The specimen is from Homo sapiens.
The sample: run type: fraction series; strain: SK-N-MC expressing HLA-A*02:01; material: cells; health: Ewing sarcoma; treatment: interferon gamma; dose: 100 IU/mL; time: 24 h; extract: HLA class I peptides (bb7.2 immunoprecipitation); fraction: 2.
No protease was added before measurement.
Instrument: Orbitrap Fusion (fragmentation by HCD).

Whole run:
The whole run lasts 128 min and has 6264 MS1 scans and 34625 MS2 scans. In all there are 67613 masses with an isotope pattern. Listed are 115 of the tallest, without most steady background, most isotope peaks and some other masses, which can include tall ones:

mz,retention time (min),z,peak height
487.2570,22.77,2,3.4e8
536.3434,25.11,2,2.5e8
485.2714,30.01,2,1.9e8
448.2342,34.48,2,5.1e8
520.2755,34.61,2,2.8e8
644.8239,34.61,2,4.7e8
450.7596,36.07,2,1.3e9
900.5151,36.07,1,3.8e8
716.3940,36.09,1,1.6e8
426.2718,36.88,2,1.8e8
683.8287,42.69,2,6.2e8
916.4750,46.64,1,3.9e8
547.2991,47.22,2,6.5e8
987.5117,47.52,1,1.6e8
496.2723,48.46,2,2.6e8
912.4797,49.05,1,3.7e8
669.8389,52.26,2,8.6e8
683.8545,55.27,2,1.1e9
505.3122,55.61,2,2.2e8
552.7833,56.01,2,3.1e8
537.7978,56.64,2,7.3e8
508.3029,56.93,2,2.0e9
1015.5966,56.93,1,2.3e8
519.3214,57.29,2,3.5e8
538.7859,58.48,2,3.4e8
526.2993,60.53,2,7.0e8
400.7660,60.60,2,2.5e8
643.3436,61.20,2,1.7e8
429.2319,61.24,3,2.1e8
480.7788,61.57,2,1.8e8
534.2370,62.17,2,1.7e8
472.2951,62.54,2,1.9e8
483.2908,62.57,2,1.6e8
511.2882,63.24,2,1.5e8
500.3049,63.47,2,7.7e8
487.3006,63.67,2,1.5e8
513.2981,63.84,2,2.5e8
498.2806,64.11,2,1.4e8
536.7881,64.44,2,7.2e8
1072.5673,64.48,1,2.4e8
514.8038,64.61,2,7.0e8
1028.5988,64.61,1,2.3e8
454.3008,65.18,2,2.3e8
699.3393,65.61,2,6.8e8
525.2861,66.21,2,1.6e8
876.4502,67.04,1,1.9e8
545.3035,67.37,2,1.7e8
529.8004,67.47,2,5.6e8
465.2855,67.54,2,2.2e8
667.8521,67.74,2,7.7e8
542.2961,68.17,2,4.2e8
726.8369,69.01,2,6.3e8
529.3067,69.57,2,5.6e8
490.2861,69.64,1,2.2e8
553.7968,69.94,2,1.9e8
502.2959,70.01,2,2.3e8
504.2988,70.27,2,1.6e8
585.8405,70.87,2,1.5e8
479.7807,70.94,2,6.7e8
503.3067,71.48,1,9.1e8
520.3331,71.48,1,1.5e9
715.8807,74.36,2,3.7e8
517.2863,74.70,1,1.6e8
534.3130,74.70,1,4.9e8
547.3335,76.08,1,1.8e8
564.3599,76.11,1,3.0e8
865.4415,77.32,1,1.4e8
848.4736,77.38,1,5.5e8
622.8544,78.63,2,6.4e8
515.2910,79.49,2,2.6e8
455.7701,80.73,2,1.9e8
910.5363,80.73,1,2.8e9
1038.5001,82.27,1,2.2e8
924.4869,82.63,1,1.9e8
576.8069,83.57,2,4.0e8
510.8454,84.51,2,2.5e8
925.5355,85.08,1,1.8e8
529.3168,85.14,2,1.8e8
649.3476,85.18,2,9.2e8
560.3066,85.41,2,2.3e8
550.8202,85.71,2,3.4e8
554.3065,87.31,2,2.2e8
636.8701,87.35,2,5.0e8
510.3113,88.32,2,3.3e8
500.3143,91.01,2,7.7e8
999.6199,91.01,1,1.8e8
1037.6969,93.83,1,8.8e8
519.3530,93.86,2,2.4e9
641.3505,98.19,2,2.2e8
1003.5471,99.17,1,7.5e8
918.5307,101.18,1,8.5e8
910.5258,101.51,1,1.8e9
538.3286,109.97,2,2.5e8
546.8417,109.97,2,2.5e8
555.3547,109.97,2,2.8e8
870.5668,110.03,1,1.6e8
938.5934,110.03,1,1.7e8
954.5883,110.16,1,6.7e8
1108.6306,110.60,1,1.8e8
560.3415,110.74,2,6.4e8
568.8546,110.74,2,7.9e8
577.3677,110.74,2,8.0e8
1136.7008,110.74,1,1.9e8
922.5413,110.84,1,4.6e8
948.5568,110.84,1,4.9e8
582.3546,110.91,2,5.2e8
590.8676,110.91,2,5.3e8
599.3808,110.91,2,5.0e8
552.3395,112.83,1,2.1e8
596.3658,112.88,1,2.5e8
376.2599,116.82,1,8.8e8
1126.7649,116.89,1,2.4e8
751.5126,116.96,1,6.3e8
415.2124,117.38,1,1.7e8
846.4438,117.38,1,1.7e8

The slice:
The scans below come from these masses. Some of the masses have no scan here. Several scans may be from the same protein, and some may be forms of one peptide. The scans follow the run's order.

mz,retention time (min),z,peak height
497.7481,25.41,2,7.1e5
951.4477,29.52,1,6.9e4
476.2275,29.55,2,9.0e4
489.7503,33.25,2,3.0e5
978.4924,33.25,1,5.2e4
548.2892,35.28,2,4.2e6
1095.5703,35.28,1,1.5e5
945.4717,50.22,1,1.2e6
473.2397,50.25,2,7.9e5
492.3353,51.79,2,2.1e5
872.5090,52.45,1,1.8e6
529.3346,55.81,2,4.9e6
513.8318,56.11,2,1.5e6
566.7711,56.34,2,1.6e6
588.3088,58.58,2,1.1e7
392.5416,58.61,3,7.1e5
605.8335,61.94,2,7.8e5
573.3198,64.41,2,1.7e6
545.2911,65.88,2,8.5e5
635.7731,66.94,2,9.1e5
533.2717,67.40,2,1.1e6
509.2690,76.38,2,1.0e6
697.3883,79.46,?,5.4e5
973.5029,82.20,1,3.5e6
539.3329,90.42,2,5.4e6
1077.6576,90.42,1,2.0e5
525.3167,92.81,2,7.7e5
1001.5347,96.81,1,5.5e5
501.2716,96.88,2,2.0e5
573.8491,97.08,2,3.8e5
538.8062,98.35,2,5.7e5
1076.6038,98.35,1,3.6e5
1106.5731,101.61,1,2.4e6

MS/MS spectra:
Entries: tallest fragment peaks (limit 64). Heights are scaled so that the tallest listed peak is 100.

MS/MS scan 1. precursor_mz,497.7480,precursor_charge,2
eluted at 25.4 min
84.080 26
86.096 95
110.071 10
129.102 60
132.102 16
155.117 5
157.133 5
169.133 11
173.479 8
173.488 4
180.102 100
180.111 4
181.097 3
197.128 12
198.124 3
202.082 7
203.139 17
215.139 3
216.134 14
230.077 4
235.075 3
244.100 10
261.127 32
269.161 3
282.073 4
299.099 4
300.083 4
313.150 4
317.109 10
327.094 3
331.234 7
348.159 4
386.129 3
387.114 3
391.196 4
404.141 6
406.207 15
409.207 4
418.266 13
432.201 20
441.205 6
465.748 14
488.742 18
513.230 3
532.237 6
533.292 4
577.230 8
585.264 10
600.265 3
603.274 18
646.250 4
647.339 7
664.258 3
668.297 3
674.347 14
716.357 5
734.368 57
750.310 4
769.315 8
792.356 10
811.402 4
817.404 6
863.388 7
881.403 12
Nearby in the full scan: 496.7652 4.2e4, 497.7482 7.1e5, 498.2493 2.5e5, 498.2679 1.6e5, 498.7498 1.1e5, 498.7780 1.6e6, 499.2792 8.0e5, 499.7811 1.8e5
Sequence: LM[Oxidation]SNDSKAL - 99%
Protein: DNA-binding protein inhibitor ID-2 (ID2, Q02363)
Assignments:
84.080,K-17 immonium
86.096,L/I immonium
132.102,y1
197.128,b2-64
198.124,SK-18 internal
202.082,SN internal
203.139,y2
216.134,SK internal
230.077,ND internal
235.075,M[Oxidation]S internal
261.127,b2
299.099,SND-18 internal
317.109,SND internal
331.234,y3
348.159,b3
404.141,SNDS internal
409.207,y8-64^2+
418.266,y4
432.201,b8^2+
441.205,y8^2+
465.748,precursor-64^2+
488.742,precursor-18^2+
513.230,b5-64
533.292,y5
577.230,b5
600.265,b6-64
646.250,b6-18
647.339,y6
664.258,b6
716.357,y7-18
734.368,y7
792.356,b7
817.404,y8-64
863.388,b8
881.403,y8

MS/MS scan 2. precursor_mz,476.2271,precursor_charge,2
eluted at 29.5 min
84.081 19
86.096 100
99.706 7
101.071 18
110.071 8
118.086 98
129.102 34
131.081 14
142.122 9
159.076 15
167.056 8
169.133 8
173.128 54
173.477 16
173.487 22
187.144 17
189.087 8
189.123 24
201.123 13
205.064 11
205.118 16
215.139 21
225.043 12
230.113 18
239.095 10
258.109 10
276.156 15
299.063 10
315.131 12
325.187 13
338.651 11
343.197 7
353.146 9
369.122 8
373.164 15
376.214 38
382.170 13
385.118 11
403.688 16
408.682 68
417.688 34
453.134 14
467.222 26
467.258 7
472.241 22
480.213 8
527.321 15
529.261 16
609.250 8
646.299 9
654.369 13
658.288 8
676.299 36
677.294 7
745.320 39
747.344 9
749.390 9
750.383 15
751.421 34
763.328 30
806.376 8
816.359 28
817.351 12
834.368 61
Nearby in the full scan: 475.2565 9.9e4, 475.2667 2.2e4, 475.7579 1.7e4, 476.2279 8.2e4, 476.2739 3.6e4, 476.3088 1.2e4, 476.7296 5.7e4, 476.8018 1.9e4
Sequence: ITQEGM[Oxidation]SAV - 99%
Protein: Microtubule-actin cross-linking factor 1, isoforms 6/7 (MACF1, O94854)
Assignments:
86.096,L/I immonium
101.071,Q immonium
118.086,y1
131.081,SA-28 internal
159.076,SA internal
187.144,a2
189.123,y2
205.064,GM[Oxidation] internal
215.139,b2
230.113,TQ internal
258.109,QE internal
276.156,y3
315.131,QEG internal
325.187,b3-18
343.197,b3
467.222,precursor-18^2+
472.241,b4
480.213,y5
529.261,b5
609.250,y6
658.288,b6-18
676.299,b6
745.320,b7-18
763.328,b7
806.376,a8
816.359,b8-18
834.368,b8

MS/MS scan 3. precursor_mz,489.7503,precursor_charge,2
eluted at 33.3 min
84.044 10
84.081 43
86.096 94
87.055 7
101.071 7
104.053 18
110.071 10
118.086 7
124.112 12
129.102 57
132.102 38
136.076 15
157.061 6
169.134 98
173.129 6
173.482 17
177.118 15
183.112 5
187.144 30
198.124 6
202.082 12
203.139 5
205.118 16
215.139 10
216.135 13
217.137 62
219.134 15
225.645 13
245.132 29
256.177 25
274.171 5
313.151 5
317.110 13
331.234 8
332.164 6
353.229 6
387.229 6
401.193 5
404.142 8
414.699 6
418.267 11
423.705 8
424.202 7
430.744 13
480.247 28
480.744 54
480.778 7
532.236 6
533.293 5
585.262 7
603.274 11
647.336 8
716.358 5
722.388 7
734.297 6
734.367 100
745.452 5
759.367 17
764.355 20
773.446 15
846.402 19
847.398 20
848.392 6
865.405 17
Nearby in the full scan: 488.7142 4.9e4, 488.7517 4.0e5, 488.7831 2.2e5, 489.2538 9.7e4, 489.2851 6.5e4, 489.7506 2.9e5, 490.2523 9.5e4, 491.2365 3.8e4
Against scan 1, the neutral mass is about 16.00 Da lighter. The peaks in common include that scan's y1, y2, y3, y4, y5, y6 and y7. Shifted by that mass, divided by the ion's charge: scan 1's b2 to 245.132, b3 to 332.164, b8 to 847.398, b8^2+ to 424.202, y8 to 865.405.
Sequence: LMSNDSKAL - 99%
Protein: DNA-binding protein inhibitor ID-2 (ID2, Q02363)
Assignments:
84.081,K-17 immonium
86.096,L/I immonium
87.055,N immonium
104.053,M immonium
132.102,y1
198.124,SK-18 internal
202.082,SN internal
203.139,y2
216.135,SK internal
217.137,a2
245.132,b2
317.110,SND internal
331.234,y3
332.164,b3
404.142,SNDS internal
418.267,y4
424.202,b8^2+
480.744,precursor-18^2+
533.293,y5
647.336,y6
716.358,y7-18
734.367,y7
847.398,b8
865.405,y8

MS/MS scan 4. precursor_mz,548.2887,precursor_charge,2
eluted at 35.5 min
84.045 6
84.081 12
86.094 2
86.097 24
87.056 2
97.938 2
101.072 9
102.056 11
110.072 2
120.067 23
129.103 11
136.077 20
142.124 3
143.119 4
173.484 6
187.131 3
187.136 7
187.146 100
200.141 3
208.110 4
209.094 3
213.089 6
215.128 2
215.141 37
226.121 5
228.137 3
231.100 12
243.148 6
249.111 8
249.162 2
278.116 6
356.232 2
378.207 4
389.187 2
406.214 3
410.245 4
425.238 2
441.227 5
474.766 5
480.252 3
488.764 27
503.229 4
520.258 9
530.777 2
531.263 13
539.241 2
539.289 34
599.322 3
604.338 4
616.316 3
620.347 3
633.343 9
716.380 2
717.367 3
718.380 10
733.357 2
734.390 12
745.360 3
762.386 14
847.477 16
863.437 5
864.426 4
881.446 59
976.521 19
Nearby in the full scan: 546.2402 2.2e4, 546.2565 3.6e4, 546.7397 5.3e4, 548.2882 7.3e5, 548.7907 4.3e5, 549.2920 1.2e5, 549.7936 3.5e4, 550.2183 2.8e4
Sequence: TLYNKNIET - 99%
Protein: Nck-associated protein 1-like (NCKAP1L, P55160)
Assignments:
84.045,E-18 immonium
84.081,K-17 immonium
86.097,L/I immonium
87.056,N immonium
102.056,y1-18
120.067,y1
136.077,Y immonium
187.146,a2
200.141,NI-28 internal
215.141,b2
228.137,NI internal
231.100,y2-18
243.148,NK internal
249.111,y2
278.116,YN internal
356.232,KNI internal
378.207,b3
406.214,YNK internal
441.227,y7^2+
480.252,b8-17^2+
488.764,b8^2+
520.258,YNKN internal
539.289,precursor-18^2+
604.338,y5
620.347,b5
716.380,b6-18
717.367,b6-17
718.380,y6
734.390,b6
847.477,b7
863.437,y7-18
864.426,y7-17
881.446,y7
976.521,b8

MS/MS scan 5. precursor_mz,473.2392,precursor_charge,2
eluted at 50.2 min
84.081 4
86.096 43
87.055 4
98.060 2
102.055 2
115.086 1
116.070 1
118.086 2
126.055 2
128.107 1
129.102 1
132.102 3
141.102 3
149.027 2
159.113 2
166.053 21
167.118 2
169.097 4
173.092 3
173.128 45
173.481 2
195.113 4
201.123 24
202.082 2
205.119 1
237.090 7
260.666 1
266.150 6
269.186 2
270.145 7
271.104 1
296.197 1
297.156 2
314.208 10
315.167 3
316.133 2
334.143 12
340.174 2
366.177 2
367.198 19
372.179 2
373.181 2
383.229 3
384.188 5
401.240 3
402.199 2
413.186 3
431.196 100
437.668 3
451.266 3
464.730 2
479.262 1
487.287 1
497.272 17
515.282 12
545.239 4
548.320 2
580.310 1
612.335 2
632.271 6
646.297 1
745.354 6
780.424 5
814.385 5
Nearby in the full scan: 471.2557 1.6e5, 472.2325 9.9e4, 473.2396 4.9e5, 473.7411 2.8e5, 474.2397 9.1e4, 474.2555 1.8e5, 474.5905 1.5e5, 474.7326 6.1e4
Sequence: SLISNPPAM[Oxidation] - 99%
Protein: Nck-associated protein 1-like (NCKAP1L, P55160)
Assignments:
86.096,L/I immonium
87.055,N immonium
102.055,y1-64
141.102,PA-28 internal
166.053,y1
167.118,PP-28 internal
169.097,PA internal
173.092,y2-64
173.128,a2
195.113,PP internal
201.123,b2
202.082,SN internal
237.090,y2
266.150,PPA internal
270.145,y3-64
296.197,b3-18
297.156,ISN-18 internal
314.208,b3
315.167,ISN internal
316.133,y3-18
334.143,y3
367.198,y4-64
383.229,b4-18
401.240,b4
413.186,y4-18
431.196,y4
464.730,precursor-17^2+
487.287,a5
497.272,b5-18
515.282,b5
545.239,y5
612.335,b6
632.271,y6
745.354,y7
780.424,b8

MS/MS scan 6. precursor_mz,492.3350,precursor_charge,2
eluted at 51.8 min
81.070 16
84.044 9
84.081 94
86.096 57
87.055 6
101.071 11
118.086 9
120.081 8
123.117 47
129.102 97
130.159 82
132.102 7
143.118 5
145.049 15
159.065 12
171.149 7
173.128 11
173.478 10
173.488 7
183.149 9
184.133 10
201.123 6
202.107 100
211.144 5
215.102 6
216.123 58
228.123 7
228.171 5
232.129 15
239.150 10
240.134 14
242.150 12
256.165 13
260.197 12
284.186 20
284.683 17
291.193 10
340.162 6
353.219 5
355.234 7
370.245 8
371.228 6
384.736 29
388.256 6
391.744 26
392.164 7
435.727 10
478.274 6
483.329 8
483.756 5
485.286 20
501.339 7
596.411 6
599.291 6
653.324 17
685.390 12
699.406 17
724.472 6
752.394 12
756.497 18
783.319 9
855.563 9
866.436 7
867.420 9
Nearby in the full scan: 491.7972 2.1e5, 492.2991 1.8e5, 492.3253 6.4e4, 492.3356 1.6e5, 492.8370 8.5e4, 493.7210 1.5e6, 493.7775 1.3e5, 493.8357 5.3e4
Sequence: KVAALIQKL - 90%
Protein: Bleomycin hydrolase (BLMH, Q13867)
Assignments:
84.044,Q-17 immonium
84.081,K-17 immonium
86.096,L/I immonium
101.071,Q immonium
132.102,y1
211.144,b2-17
228.171,b2
260.197,y2
353.219,b4-17
370.245,b4
371.228,y3-17
388.256,y3
483.329,b5
501.339,y4
596.411,b6
724.472,b7
756.497,y7
855.563,y8

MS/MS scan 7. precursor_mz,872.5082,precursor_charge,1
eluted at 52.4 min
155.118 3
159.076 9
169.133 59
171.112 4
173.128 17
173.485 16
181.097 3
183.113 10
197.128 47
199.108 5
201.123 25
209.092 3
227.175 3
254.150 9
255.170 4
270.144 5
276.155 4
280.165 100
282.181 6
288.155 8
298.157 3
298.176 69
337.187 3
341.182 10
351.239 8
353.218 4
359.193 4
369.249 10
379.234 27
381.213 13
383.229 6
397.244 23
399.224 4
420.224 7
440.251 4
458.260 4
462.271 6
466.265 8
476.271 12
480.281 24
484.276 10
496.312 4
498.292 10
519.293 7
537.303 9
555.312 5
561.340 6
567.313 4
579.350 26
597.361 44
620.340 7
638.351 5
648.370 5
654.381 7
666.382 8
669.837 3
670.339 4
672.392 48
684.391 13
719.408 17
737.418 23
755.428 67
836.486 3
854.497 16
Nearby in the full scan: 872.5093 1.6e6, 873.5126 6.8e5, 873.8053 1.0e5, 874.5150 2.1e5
Sequence: VTPVTVSAV - 99%
Protein: Host cell factor 1 (HCFC1, P51610)
Assignments:
159.076,SA internal
169.133,PV-28 internal
171.112,y2-18
173.128,a2
181.097,TP-18 internal
197.128,PV internal
199.108,TP internal
201.123,b2
270.144,TVS-18 internal
276.155,y3
288.155,TVS internal
298.176,b3
359.193,TVSA internal
369.249,a4
379.234,b4-18
397.244,b4
399.224,TPVT internal
458.260,y5-18
476.271,y5
480.281,b5-18
484.276,PVTVS internal
498.292,b5
555.312,PVTVSA internal
579.350,b6-18
597.361,b6
654.381,y7-18
666.382,b7-18
672.392,y7
684.391,b7
737.418,b8-18
755.428,b8
854.497,precursor-18

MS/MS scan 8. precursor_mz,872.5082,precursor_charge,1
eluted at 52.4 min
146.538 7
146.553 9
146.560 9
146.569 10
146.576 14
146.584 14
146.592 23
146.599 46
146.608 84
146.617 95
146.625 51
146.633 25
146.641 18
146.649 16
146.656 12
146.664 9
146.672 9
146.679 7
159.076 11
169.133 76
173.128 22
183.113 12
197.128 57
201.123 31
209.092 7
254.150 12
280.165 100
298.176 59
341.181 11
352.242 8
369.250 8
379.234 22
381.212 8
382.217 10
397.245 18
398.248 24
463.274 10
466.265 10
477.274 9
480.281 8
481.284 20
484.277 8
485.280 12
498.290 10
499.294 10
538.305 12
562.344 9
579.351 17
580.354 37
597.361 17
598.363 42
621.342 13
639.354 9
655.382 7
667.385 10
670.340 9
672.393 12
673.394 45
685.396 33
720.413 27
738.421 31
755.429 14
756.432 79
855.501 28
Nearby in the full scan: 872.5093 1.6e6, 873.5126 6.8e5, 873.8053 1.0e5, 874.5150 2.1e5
The same precursor as scan 7 and at about the same time. The peaks in common include scan 7's b2, b3, b4, b5, b6, b8 and y7.
Sequence: VTPVTVSAV - 99%
Protein: Host cell factor 1 (HCFC1, P51610)
Assignments:
173.128,a2
201.123,b2
298.176,b3
369.250,a4
379.234,b4-18
397.245,b4
480.281,b5-18
498.290,b5
579.351,b6-18
597.361,b6
672.393,y7
755.429,b8

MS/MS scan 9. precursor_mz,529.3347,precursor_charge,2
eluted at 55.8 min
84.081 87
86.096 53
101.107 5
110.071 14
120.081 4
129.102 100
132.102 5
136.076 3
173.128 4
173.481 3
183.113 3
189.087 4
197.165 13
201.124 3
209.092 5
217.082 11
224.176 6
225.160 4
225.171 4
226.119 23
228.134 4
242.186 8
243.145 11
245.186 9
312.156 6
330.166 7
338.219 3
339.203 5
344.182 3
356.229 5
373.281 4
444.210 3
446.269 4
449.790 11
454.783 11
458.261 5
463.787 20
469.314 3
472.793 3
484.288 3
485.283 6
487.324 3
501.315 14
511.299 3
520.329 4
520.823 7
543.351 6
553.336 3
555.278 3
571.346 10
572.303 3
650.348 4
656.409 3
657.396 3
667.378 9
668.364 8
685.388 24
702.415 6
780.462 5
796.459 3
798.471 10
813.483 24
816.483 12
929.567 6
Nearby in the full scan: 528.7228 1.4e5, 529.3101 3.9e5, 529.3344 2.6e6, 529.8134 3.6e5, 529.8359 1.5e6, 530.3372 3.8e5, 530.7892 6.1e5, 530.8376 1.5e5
Sequence: KLSEINKLL - 98%
Protein: Sestrin-2 (SESN2, P58004)
Assignments:
84.081,K-17 immonium
86.096,L/I immonium
101.107,a1
132.102,y1
224.176,b2-18
225.160,b2-17
242.186,b2
245.186,y2
312.156,LSE-18 internal
330.166,LSE internal
356.229,INK internal
373.281,y3
444.210,SEIN internal
454.783,b8-18^2+
458.261,b4
463.787,b8^2+
469.314,y4-18
487.324,y4
520.329,precursor-18^2+
520.823,precursor-17^2+
543.351,a5
553.336,b5-18
571.346,b5
657.396,a6
667.378,b6-18
668.364,b6-17
685.388,b6
796.459,b7-17
798.471,y7-18
813.483,b7
816.483,y7
929.567,y8

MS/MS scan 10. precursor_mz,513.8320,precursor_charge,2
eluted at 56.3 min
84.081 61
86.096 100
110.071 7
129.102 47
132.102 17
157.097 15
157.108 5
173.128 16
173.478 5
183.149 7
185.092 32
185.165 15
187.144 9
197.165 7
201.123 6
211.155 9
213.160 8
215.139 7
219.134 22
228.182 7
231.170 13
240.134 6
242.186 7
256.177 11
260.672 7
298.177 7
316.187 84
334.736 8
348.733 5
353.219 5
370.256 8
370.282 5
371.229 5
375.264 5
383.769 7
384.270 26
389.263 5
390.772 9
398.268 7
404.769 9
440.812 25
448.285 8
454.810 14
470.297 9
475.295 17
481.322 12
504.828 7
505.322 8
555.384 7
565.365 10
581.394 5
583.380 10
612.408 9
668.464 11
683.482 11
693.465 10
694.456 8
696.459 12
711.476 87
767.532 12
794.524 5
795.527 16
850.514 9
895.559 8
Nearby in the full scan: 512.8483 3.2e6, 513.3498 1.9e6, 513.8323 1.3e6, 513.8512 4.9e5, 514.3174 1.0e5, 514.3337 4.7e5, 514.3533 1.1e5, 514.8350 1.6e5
Sequence: KLKELVPSI - 99%
Protein: DNA-binding protein inhibitor ID-2 (ID2, Q02363)
Assignments:
84.081,K-17 immonium
86.096,L/I immonium
132.102,y1
157.097,PS-28 internal
185.092,PS internal
185.165,LV-28 internal
201.123,y2-18
213.160,LV internal
219.134,y2
242.186,b2
298.177,y3-18
316.187,y3
353.219,LKE-18 internal
370.282,b3
371.229,LKE internal
404.769,b7^2+
448.285,b8^2+
470.297,KELV internal
504.828,precursor-18^2+
505.322,precursor-17^2+
612.408,b5
683.482,a6
693.465,b6-18
694.456,b6-17
711.476,b6
895.559,b8

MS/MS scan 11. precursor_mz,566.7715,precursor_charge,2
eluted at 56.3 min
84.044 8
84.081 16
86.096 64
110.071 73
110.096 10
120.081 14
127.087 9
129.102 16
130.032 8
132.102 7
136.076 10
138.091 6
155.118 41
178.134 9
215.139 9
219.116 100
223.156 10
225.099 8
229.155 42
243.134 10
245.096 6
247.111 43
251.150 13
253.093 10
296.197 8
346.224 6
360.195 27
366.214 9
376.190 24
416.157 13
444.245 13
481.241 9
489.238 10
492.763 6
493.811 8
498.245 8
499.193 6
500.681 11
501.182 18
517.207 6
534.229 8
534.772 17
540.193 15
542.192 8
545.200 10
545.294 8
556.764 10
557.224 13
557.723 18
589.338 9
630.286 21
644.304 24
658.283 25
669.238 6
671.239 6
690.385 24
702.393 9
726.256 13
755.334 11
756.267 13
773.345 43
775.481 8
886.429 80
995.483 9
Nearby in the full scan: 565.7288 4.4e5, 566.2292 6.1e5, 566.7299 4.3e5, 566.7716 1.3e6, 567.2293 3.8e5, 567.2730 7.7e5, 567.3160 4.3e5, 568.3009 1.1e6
Sequence: M[Oxidation]VLEYDHPL - 99%
Protein: Nck-associated protein 1-like (NCKAP1L, P55160)
Assignments:
84.044,E-18 immonium
86.096,L/I immonium
110.071,H immonium
132.102,y1
136.076,Y immonium
215.139,LE-28 internal
219.116,a2
225.099,DH-28 internal
229.155,y2
243.134,LE internal
247.111,b2
253.093,DH internal
296.197,b3-64
360.195,b3
366.214,y3
416.157,YDH internal
481.241,y4
489.238,b4
534.772,precursor-64^2+
545.200,EYDH internal
644.304,y5
755.334,y6-18
773.345,y6
886.429,y7
Likely also present: KM[Oxidation]LSITPSQL [z=2] - y4 444.245, y5 545.294, b5 589.338, b6 690.385

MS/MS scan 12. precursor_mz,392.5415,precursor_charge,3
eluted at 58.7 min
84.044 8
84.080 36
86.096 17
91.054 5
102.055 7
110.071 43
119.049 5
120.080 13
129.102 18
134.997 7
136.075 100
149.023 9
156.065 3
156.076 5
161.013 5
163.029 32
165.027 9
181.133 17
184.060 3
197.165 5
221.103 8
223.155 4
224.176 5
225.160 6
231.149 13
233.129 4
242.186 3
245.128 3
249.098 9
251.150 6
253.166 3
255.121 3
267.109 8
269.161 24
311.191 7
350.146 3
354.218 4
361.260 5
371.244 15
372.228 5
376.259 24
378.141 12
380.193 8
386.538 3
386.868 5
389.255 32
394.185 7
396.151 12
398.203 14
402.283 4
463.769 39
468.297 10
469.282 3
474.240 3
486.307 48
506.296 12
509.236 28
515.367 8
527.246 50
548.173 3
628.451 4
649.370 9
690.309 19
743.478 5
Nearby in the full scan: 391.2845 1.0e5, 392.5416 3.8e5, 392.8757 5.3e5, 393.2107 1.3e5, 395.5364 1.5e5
Sequence: KLFPYEEHL - 99%
Protein: Protein-lysine N-methyltransferase EEF2KMT (EEF2KMT, Q96G04)
Assignments:
84.044,E-18 immonium
84.080,K-17 immonium
86.096,L/I immonium
102.055,E immonium
110.071,H immonium
120.080,F immonium
136.075,Y immonium
224.176,b2-18
225.160,b2-17
242.186,b2
245.128,FP internal
249.098,EH-18 internal
251.150,y2-18
255.121,y4-18^2+
267.109,EH internal
269.161,y2
361.260,a3
371.244,b3-18
372.228,b3-17
378.141,EEH-18 internal
380.193,y3-18
386.538,precursor-18^3+
386.868,precursor-17^3+
389.255,b3
394.185,y6^2+
396.151,EEH internal
398.203,y3
468.297,b4-18
469.282,b4-17
486.307,b4
509.236,y4-18
527.246,y4
649.370,b5
690.309,y5

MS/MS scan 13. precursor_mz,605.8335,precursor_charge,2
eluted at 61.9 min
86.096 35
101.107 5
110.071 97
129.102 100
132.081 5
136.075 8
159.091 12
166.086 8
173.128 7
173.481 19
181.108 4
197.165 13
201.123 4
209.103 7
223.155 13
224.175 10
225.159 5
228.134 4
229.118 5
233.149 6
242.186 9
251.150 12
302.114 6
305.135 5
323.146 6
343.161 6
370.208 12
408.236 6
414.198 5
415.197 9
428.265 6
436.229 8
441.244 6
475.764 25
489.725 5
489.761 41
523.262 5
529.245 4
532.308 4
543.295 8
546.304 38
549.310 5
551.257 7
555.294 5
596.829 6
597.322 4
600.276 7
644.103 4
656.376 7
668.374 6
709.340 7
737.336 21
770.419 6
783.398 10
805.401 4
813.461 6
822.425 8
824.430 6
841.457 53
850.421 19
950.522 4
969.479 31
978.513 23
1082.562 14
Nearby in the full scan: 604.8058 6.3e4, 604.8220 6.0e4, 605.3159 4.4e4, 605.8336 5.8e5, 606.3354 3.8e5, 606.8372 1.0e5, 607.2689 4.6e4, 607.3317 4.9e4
Sequence: KLWDINAHIT - 99%
Protein: Polycomb group RING finger protein 3 (PCGF3, Q3KNV8)
Assignments:
86.096,L/I immonium
101.107,a1
110.071,H immonium
159.091,W immonium
181.108,AH-28 internal
201.123,DI-28 internal
209.103,AH internal
223.155,HI-28 internal
224.175,b2-18
225.159,b2-17
228.134,IN internal
229.118,DI internal
233.149,y2
242.186,b2
251.150,HI internal
302.114,WD internal
323.146,NAH internal
343.161,DIN internal
370.208,y3
414.198,DINA internal
415.197,LWD internal
428.265,b3
436.229,INAH internal
441.244,y4
489.761,b8^2+
543.295,b4
546.304,b9^2+
555.294,y5
596.829,precursor-18^2+
597.322,precursor-17^2+
656.376,b5
668.374,y6
770.419,b6
783.398,y7
813.461,a7
824.430,b7-17
841.457,b7
950.522,a8
969.479,y8
978.513,b8
1082.562,y9

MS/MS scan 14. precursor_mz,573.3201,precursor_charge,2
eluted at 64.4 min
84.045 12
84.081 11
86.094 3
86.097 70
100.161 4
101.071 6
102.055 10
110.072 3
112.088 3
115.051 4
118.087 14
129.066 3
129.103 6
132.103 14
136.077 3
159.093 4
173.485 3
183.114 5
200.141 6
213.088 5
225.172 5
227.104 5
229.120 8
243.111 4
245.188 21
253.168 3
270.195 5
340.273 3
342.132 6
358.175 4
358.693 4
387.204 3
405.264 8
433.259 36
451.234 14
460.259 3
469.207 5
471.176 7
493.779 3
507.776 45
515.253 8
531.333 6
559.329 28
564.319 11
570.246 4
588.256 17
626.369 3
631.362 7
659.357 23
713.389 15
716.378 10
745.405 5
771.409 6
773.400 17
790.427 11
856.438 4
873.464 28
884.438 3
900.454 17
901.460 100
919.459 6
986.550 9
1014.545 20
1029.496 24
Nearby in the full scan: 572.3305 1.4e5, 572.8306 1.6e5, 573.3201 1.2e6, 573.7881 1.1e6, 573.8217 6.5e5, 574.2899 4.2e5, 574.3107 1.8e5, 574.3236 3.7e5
Sequence: RLYPEGGQLL - 99%
Protein: Sestrin-2 (SESN2, P58004)
Assignments:
84.045,E-18 immonium
86.097,L/I immonium
101.071,Q immonium
102.055,E immonium
112.088,R-17 immonium
115.051,GG internal
132.103,y1
136.077,Y immonium
227.104,PE internal
243.111,GGQ internal
245.188,y2
253.168,b2-17
270.195,b2
358.693,b6^2+
387.204,b7^2+
405.264,a3
433.259,b3
451.234,b8^2+
469.207,PEGGQ internal
507.776,b9^2+
564.319,precursor-18^2+
631.362,a5
659.357,b5
713.389,y7
716.378,b6
745.405,a7
773.400,b7
873.464,a8
884.438,b8-17
901.460,b8
986.550,a9
1014.545,b9

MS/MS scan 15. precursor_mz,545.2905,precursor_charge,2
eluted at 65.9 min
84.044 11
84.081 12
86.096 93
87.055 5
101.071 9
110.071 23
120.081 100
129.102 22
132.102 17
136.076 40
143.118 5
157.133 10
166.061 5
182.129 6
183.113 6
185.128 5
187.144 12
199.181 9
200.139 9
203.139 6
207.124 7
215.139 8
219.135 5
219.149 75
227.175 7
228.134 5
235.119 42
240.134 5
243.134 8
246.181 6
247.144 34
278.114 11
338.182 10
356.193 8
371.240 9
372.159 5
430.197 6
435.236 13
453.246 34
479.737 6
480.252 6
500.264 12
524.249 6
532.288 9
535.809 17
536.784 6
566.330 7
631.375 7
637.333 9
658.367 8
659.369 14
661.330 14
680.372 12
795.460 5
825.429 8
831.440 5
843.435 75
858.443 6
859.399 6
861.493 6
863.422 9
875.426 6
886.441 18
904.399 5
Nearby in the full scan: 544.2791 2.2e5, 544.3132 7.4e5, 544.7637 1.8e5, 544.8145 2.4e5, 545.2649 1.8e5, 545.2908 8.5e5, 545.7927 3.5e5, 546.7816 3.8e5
Sequence: FVYNLPHTV - 99%
Protein: E3 ubiquitin-protein ligase RNF26 (RNF26, Q9BY78)
Assignments:
86.096,L/I immonium
87.055,N immonium
110.071,H immonium
120.081,F immonium
136.076,Y immonium
200.139,NL-28 internal
207.124,PH-28 internal
219.135,y2
219.149,a2
228.134,NL internal
235.119,PH internal
247.144,b2
278.114,YN internal
338.182,y3-18
356.193,y3
435.236,y4-18
453.246,y4
524.249,b4
566.330,y5
637.333,b5
680.372,y6
825.429,y7-18
843.435,y7

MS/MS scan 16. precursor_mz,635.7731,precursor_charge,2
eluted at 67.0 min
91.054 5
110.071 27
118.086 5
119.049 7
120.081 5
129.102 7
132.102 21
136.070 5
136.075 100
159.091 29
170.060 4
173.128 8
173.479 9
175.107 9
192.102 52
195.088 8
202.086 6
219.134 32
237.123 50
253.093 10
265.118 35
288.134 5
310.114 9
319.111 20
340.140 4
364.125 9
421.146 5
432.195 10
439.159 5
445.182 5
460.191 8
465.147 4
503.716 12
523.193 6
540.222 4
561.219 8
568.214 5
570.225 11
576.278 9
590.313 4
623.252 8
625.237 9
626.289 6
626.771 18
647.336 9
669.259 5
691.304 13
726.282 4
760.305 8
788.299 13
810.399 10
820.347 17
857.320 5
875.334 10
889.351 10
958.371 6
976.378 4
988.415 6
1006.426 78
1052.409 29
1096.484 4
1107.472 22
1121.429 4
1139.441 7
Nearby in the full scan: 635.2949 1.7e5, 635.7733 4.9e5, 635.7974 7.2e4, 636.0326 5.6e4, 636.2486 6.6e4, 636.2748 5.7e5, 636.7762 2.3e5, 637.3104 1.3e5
Sequence: YTWEDHGYSL - 99%
Protein: Sestrin-2 (SESN2, P58004)
Assignments:
110.071,H immonium
132.102,y1
136.075,Y immonium
159.091,W immonium
195.088,HG internal
219.134,y2
237.123,a2
253.093,DH internal
265.118,b2
288.134,TW internal
310.114,DHG internal
439.159,EDHG internal
445.182,b7^2+
503.716,y8^2+
561.219,b9-18^2+
568.214,WEDH internal
570.225,b9^2+
576.278,y5
626.771,precursor-18^2+
691.304,y6
820.347,y7
889.351,b7
988.415,y8-18
1006.426,y8
1052.409,b8
1107.472,y9
1121.429,b9-18
1139.441,b9

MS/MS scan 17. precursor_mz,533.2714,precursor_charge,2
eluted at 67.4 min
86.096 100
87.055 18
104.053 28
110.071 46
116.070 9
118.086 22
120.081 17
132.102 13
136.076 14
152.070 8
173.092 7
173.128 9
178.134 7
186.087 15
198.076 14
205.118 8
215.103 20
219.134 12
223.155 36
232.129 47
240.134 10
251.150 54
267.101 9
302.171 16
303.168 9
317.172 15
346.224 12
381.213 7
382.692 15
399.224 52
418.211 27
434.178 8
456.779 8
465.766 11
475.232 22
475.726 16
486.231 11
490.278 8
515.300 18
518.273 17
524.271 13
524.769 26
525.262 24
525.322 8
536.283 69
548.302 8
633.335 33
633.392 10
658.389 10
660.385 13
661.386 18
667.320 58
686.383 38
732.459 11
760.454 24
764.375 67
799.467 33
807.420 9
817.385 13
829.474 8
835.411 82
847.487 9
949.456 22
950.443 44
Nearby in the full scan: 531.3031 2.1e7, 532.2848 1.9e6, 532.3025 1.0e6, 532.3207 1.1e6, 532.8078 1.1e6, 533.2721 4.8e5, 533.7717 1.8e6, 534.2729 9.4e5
Sequence: HLTWEPPSV - 99%
Protein: Host cell factor 1 (HCFC1, P51610)
Assignments:
86.096,L/I immonium
110.071,H immonium
118.086,y1
205.118,y2
223.155,a2
251.150,b2
302.171,y3
381.213,y4-18
382.692,b6^2+
399.224,y4
524.271,precursor-18^2+
667.320,b5
764.375,b6
Likely also present: HLLGDPMANV [z=2] - y2 232.129, y3 303.168, b5 536.283, b6 633.335, b8 835.411, b9 949.456

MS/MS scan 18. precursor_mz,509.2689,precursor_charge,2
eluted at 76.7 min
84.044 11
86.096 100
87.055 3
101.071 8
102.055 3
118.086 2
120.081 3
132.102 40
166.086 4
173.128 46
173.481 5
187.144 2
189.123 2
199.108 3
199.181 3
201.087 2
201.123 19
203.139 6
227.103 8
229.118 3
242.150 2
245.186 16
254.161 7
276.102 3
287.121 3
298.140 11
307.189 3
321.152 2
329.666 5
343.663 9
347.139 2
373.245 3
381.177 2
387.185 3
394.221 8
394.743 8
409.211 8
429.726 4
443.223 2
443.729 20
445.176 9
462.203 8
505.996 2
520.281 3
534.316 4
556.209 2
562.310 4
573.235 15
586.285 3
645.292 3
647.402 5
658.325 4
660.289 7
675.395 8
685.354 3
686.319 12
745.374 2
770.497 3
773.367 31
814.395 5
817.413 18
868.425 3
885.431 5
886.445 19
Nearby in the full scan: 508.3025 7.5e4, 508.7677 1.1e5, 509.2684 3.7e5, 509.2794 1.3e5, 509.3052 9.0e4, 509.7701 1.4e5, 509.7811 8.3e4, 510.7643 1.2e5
Sequence: SLPEAM[Oxidation]QLL - 99%
Protein: Pre-rRNA-processing protein TSR1 homolog (TSR1, Q2NL82)
Assignments:
84.044,E-18 immonium
86.096,L/I immonium
101.071,Q immonium
102.055,E immonium
132.102,y1
173.128,a2
199.108,PE-28 internal
201.087,EA internal
201.123,b2
227.103,PE internal
242.150,QL internal
245.186,y2
276.102,M[Oxidation]Q internal
298.140,PEA internal
347.139,AM[Oxidation]Q internal
373.245,y3
409.211,b4-18
445.176,PEAM[Oxidation] internal
520.281,y4
573.235,PEAM[Oxidation]Q internal
645.292,b6
686.319,PEAM[Oxidation]QL internal
817.413,y7
868.425,b8-18
Likely also present: SLQQEVEAL [z=2] - y2 203.139, b5 586.285, b6 685.354, b7 814.395, b8 885.431

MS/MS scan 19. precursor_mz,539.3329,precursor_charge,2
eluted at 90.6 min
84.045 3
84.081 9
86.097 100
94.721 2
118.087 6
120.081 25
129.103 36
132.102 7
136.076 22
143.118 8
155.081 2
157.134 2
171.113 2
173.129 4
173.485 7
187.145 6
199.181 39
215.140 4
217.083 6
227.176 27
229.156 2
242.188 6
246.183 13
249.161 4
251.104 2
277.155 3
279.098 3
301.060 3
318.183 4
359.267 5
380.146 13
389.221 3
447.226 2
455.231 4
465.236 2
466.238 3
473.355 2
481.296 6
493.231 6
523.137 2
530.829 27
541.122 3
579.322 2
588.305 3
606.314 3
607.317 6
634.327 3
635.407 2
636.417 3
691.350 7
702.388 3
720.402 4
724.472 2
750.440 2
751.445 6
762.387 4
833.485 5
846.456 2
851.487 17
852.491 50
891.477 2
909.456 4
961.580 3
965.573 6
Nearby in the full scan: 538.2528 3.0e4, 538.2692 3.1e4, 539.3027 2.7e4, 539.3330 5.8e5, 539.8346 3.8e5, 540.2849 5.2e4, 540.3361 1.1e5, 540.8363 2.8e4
Sequence: LLTDYILKV - 99%
Protein: Fasciculation and elongation protein zeta-2 (FEZ2, Q9UHY8) (or a close relative)
Assignments:
84.081,K-17 immonium
86.097,L/I immonium
118.087,y1
136.076,Y immonium
187.145,LT-28 internal
199.181,a2
215.140,LT internal
217.083,TD internal
227.176,b2
229.156,y2-17
242.188,LK internal
246.183,y2
249.161,YI-28 internal
251.104,DY-28 internal
277.155,YI internal
279.098,DY internal
359.267,y3
380.146,TDY internal
493.231,LTDY internal
588.305,b5-18
606.314,b5
635.407,y5
750.440,y6
833.485,y7-18
851.487,y7

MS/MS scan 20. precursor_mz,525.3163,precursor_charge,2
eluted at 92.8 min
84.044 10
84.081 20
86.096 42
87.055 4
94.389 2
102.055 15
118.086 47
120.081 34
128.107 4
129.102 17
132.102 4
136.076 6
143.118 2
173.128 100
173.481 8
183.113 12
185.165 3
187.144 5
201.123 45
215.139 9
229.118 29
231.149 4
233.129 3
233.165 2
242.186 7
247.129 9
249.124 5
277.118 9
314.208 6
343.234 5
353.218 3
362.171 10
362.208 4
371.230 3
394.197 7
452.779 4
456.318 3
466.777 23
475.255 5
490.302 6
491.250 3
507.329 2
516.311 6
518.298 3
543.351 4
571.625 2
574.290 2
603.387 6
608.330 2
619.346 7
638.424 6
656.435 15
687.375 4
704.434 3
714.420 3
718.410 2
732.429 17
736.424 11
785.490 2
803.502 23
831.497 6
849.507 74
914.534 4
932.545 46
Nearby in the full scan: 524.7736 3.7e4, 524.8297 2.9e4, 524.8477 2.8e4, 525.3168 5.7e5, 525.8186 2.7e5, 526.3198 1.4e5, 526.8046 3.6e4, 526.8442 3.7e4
Sequence: SILKTLFEV - 99%
Protein: Lateral signaling target protein 2 homolog (ZFYVE28, Q9HCC9)
Assignments:
84.044,E-18 immonium
84.081,K-17 immonium
86.096,L/I immonium
102.055,E immonium
118.086,y1
120.081,F immonium
173.128,a2
183.113,b2-18
187.144,TL-28 internal
201.123,b2
215.139,TL internal
229.118,y2-18
242.186,LK internal
247.129,y2
249.124,FE-28 internal
277.118,FE internal
314.208,b3
343.234,LKT internal
362.208,TLF internal
394.197,y3
456.318,ILKT internal
466.777,b8^2+
490.302,KTLF internal
491.250,TLFE internal
516.311,precursor-18^2+
543.351,b5
608.330,y5
638.424,b6-18
656.435,b6
718.410,y6-18
736.424,y6
785.490,b7-18
803.502,b7
831.497,y7-18
849.507,y7
914.534,b8-18
932.545,b8

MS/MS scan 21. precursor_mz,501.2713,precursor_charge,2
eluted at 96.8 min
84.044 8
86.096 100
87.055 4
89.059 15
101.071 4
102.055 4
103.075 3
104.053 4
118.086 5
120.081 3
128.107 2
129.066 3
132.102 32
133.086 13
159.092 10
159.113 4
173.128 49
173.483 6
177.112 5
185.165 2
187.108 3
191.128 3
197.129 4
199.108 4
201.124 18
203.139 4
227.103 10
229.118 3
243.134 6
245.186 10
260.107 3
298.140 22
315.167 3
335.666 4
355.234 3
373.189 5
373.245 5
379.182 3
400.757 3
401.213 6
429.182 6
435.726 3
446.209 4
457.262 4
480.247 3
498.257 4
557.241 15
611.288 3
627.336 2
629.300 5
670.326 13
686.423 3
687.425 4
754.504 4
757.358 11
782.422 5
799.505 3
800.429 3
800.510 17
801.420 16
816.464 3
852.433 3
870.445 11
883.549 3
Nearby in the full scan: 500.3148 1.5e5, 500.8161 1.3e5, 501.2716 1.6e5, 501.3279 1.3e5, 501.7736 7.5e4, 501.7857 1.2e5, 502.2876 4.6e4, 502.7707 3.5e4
Relative to scan 18, this peptide measures about 16.00 Da lighter. Recurring here: scan 18's b2, y1, y2 and y3. Moved by the same mass: scan 18's b6 to 629.300, y7 to 801.420.
Sequence: SLPEAMQLL - 99%
Protein: Pre-rRNA-processing protein TSR1 homolog (TSR1, Q2NL82)
Assignments:
84.044,E-18 immonium
86.096,L/I immonium
101.071,Q immonium
102.055,E immonium
104.053,M immonium
132.102,y1
173.128,a2
199.108,PE-28 internal
201.124,b2
227.103,PE internal
245.186,y2
260.107,MQ internal
298.140,PEA internal
355.234,y3-18
373.189,MQL internal
373.245,y3
429.182,PEAM internal
480.247,b5-18
498.257,b5
557.241,PEAMQ internal
611.288,b6-18
629.300,b6
670.326,PEAMQL internal
757.358,b7
801.420,y7
852.433,b8-18
870.445,b8

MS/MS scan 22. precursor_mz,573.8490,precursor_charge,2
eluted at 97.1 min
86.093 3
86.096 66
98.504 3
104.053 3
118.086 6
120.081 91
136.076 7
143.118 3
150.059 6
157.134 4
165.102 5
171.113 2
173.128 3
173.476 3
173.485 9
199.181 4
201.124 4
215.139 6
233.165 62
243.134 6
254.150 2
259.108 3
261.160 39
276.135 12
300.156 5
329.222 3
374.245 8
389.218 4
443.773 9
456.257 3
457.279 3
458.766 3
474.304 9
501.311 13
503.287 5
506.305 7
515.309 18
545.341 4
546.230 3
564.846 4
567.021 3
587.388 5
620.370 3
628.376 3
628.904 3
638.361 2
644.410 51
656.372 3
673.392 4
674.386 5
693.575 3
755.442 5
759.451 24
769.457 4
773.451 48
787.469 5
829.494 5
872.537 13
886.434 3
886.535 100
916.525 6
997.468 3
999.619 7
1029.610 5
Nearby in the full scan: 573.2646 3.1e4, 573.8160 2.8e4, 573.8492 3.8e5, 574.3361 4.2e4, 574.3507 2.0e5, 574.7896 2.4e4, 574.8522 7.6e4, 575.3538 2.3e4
Sequence: FLLEGIRSLV - 99%
Protein: Nck-associated protein 1-like (NCKAP1L, P55160)
Assignments:
86.096,L/I immonium
118.086,y1
120.081,F immonium
143.118,GI-28 internal
171.113,GI internal
173.128,SL-28 internal
201.124,SL internal
215.139,LE-28 internal
233.165,a2
243.134,LE internal
261.160,b2
300.156,LEG internal
374.245,b3
443.773,y8^2+
456.257,EGIR internal
457.279,y4-17
458.766,b8^2+
474.304,y4
503.287,b4
506.305,b9-18^2+
515.309,b9^2+
564.846,precursor-18^2+
587.388,y5
644.410,y6
673.392,b6
755.442,y7-18
773.451,y7
829.494,b7
886.535,y8
916.525,b8
999.619,y9
1029.610,b9

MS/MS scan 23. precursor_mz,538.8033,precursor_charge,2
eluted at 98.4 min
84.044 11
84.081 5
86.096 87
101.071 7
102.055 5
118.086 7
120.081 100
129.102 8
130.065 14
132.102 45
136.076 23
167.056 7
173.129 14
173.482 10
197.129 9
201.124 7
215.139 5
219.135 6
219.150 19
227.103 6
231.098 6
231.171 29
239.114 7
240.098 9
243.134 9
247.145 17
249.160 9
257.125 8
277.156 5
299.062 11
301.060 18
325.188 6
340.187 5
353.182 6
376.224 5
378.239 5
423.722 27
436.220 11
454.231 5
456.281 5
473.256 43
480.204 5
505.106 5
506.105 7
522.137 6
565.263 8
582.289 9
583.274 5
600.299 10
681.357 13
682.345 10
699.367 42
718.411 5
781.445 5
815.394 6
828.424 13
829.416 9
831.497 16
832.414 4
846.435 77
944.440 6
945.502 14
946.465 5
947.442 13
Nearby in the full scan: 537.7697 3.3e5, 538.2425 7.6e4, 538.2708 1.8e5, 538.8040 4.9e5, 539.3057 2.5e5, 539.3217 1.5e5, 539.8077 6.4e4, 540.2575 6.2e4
Sequence: QQITEVFVL - 99%
Protein: Proliferation marker protein Ki-67 (MKI67, P46013)
Assignments:
84.044,E-18 immonium
86.096,L/I immonium
101.071,a1
102.055,E immonium
120.081,F immonium
132.102,y1
197.129,IT-18 internal
215.139,IT internal
219.150,VF-28 internal
231.098,TE internal
231.171,y2
239.114,b2-18
240.098,b2-17
247.145,VF internal
257.125,b2
353.182,b3-17
378.239,y3
454.231,b4-17
582.289,b5-18
583.274,b5-17
600.299,b5
681.357,b6-18
682.345,b6-17
699.367,b6
828.424,b7-18
829.416,b7-17
846.435,b7
945.502,b8

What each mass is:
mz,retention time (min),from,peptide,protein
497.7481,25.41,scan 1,LM[Oxidation]SNDSKAL,ID2
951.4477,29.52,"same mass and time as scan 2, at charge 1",ITQEGM[Oxidation]SAV,MACF1
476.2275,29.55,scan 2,ITQEGM[Oxidation]SAV,MACF1
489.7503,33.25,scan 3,LMSNDSKAL,ID2
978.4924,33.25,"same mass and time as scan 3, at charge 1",LMSNDSKAL,ID2
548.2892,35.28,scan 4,TLYNKNIET,NCKAP1L
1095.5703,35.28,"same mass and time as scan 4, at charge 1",TLYNKNIET,NCKAP1L
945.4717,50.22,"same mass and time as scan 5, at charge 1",SLISNPPAM[Oxidation],NCKAP1L
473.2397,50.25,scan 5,SLISNPPAM[Oxidation],NCKAP1L
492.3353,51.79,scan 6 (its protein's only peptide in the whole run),KVAALIQKL,BLMH (rests on one peptide)
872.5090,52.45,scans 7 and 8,VTPVTVSAV,HCFC1
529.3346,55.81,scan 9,KLSEINKLL,SESN2
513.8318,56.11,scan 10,KLKELVPSI,ID2
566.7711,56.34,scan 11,M[Oxidation]VLEYDHPL,NCKAP1L
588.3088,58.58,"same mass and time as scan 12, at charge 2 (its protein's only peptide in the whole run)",KLFPYEEHL,EEF2KMT (rests on one peptide)
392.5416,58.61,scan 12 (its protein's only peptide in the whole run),KLFPYEEHL,EEF2KMT (rests on one peptide)
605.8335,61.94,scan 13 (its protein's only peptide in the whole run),KLWDINAHIT,PCGF3 (rests on one peptide)
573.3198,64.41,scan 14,RLYPEGGQLL,SESN2
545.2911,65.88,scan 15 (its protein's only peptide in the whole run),FVYNLPHTV,RNF26 (rests on one peptide)
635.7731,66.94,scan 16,YTWEDHGYSL,SESN2
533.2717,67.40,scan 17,HLTWEPPSV,HCFC1
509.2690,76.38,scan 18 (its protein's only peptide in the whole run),SLPEAM[Oxidation]QLL,TSR1 (rests on one peptide)
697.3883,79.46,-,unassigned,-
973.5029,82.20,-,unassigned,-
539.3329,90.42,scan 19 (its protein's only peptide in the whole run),LLTDYILKV,FEZ2 (or a close relative) (rests on one peptide)
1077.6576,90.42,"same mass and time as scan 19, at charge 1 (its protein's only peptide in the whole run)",LLTDYILKV,FEZ2 (or a close relative) (rests on one peptide)
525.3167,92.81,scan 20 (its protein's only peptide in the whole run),SILKTLFEV,ZFYVE28 (rests on one peptide)
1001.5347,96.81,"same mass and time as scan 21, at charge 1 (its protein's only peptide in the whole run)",SLPEAMQLL,TSR1 (rests on one peptide)
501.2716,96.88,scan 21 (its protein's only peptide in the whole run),SLPEAMQLL,TSR1 (rests on one peptide)
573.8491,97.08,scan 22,FLLEGIRSLV,NCKAP1L
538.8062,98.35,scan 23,QQITEVFVL,MKI67
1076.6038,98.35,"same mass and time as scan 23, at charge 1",QQITEVFVL,MKI67
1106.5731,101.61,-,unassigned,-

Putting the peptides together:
- Scans 1, 3 and 10: 2 peptides of DNA-binding protein inhibitor ID-2 (ID2, Q02363). These scans cover residues 45-53 and 124-132 of its 134 residues.
- Scans 4, 5, 11 and 22: 4 peptides of Nck-associated protein 1-like (NCKAP1L, P55160). These scans cover residues 179-187, 229-237, 409-418 and 1046-1054 of its 1127 residues.
- Scans 7, 8 and 17: 2 peptides of Host cell factor 1 (HCFC1, P51610). These scans cover residues 857-865 and 1907-1915 of its 2035 residues.
- Scans 9, 14 and 16: 3 peptides of Sestrin-2 (SESN2, P58004). These scans cover residues 158-166, 342-351 and 354-363 of its 480 residues.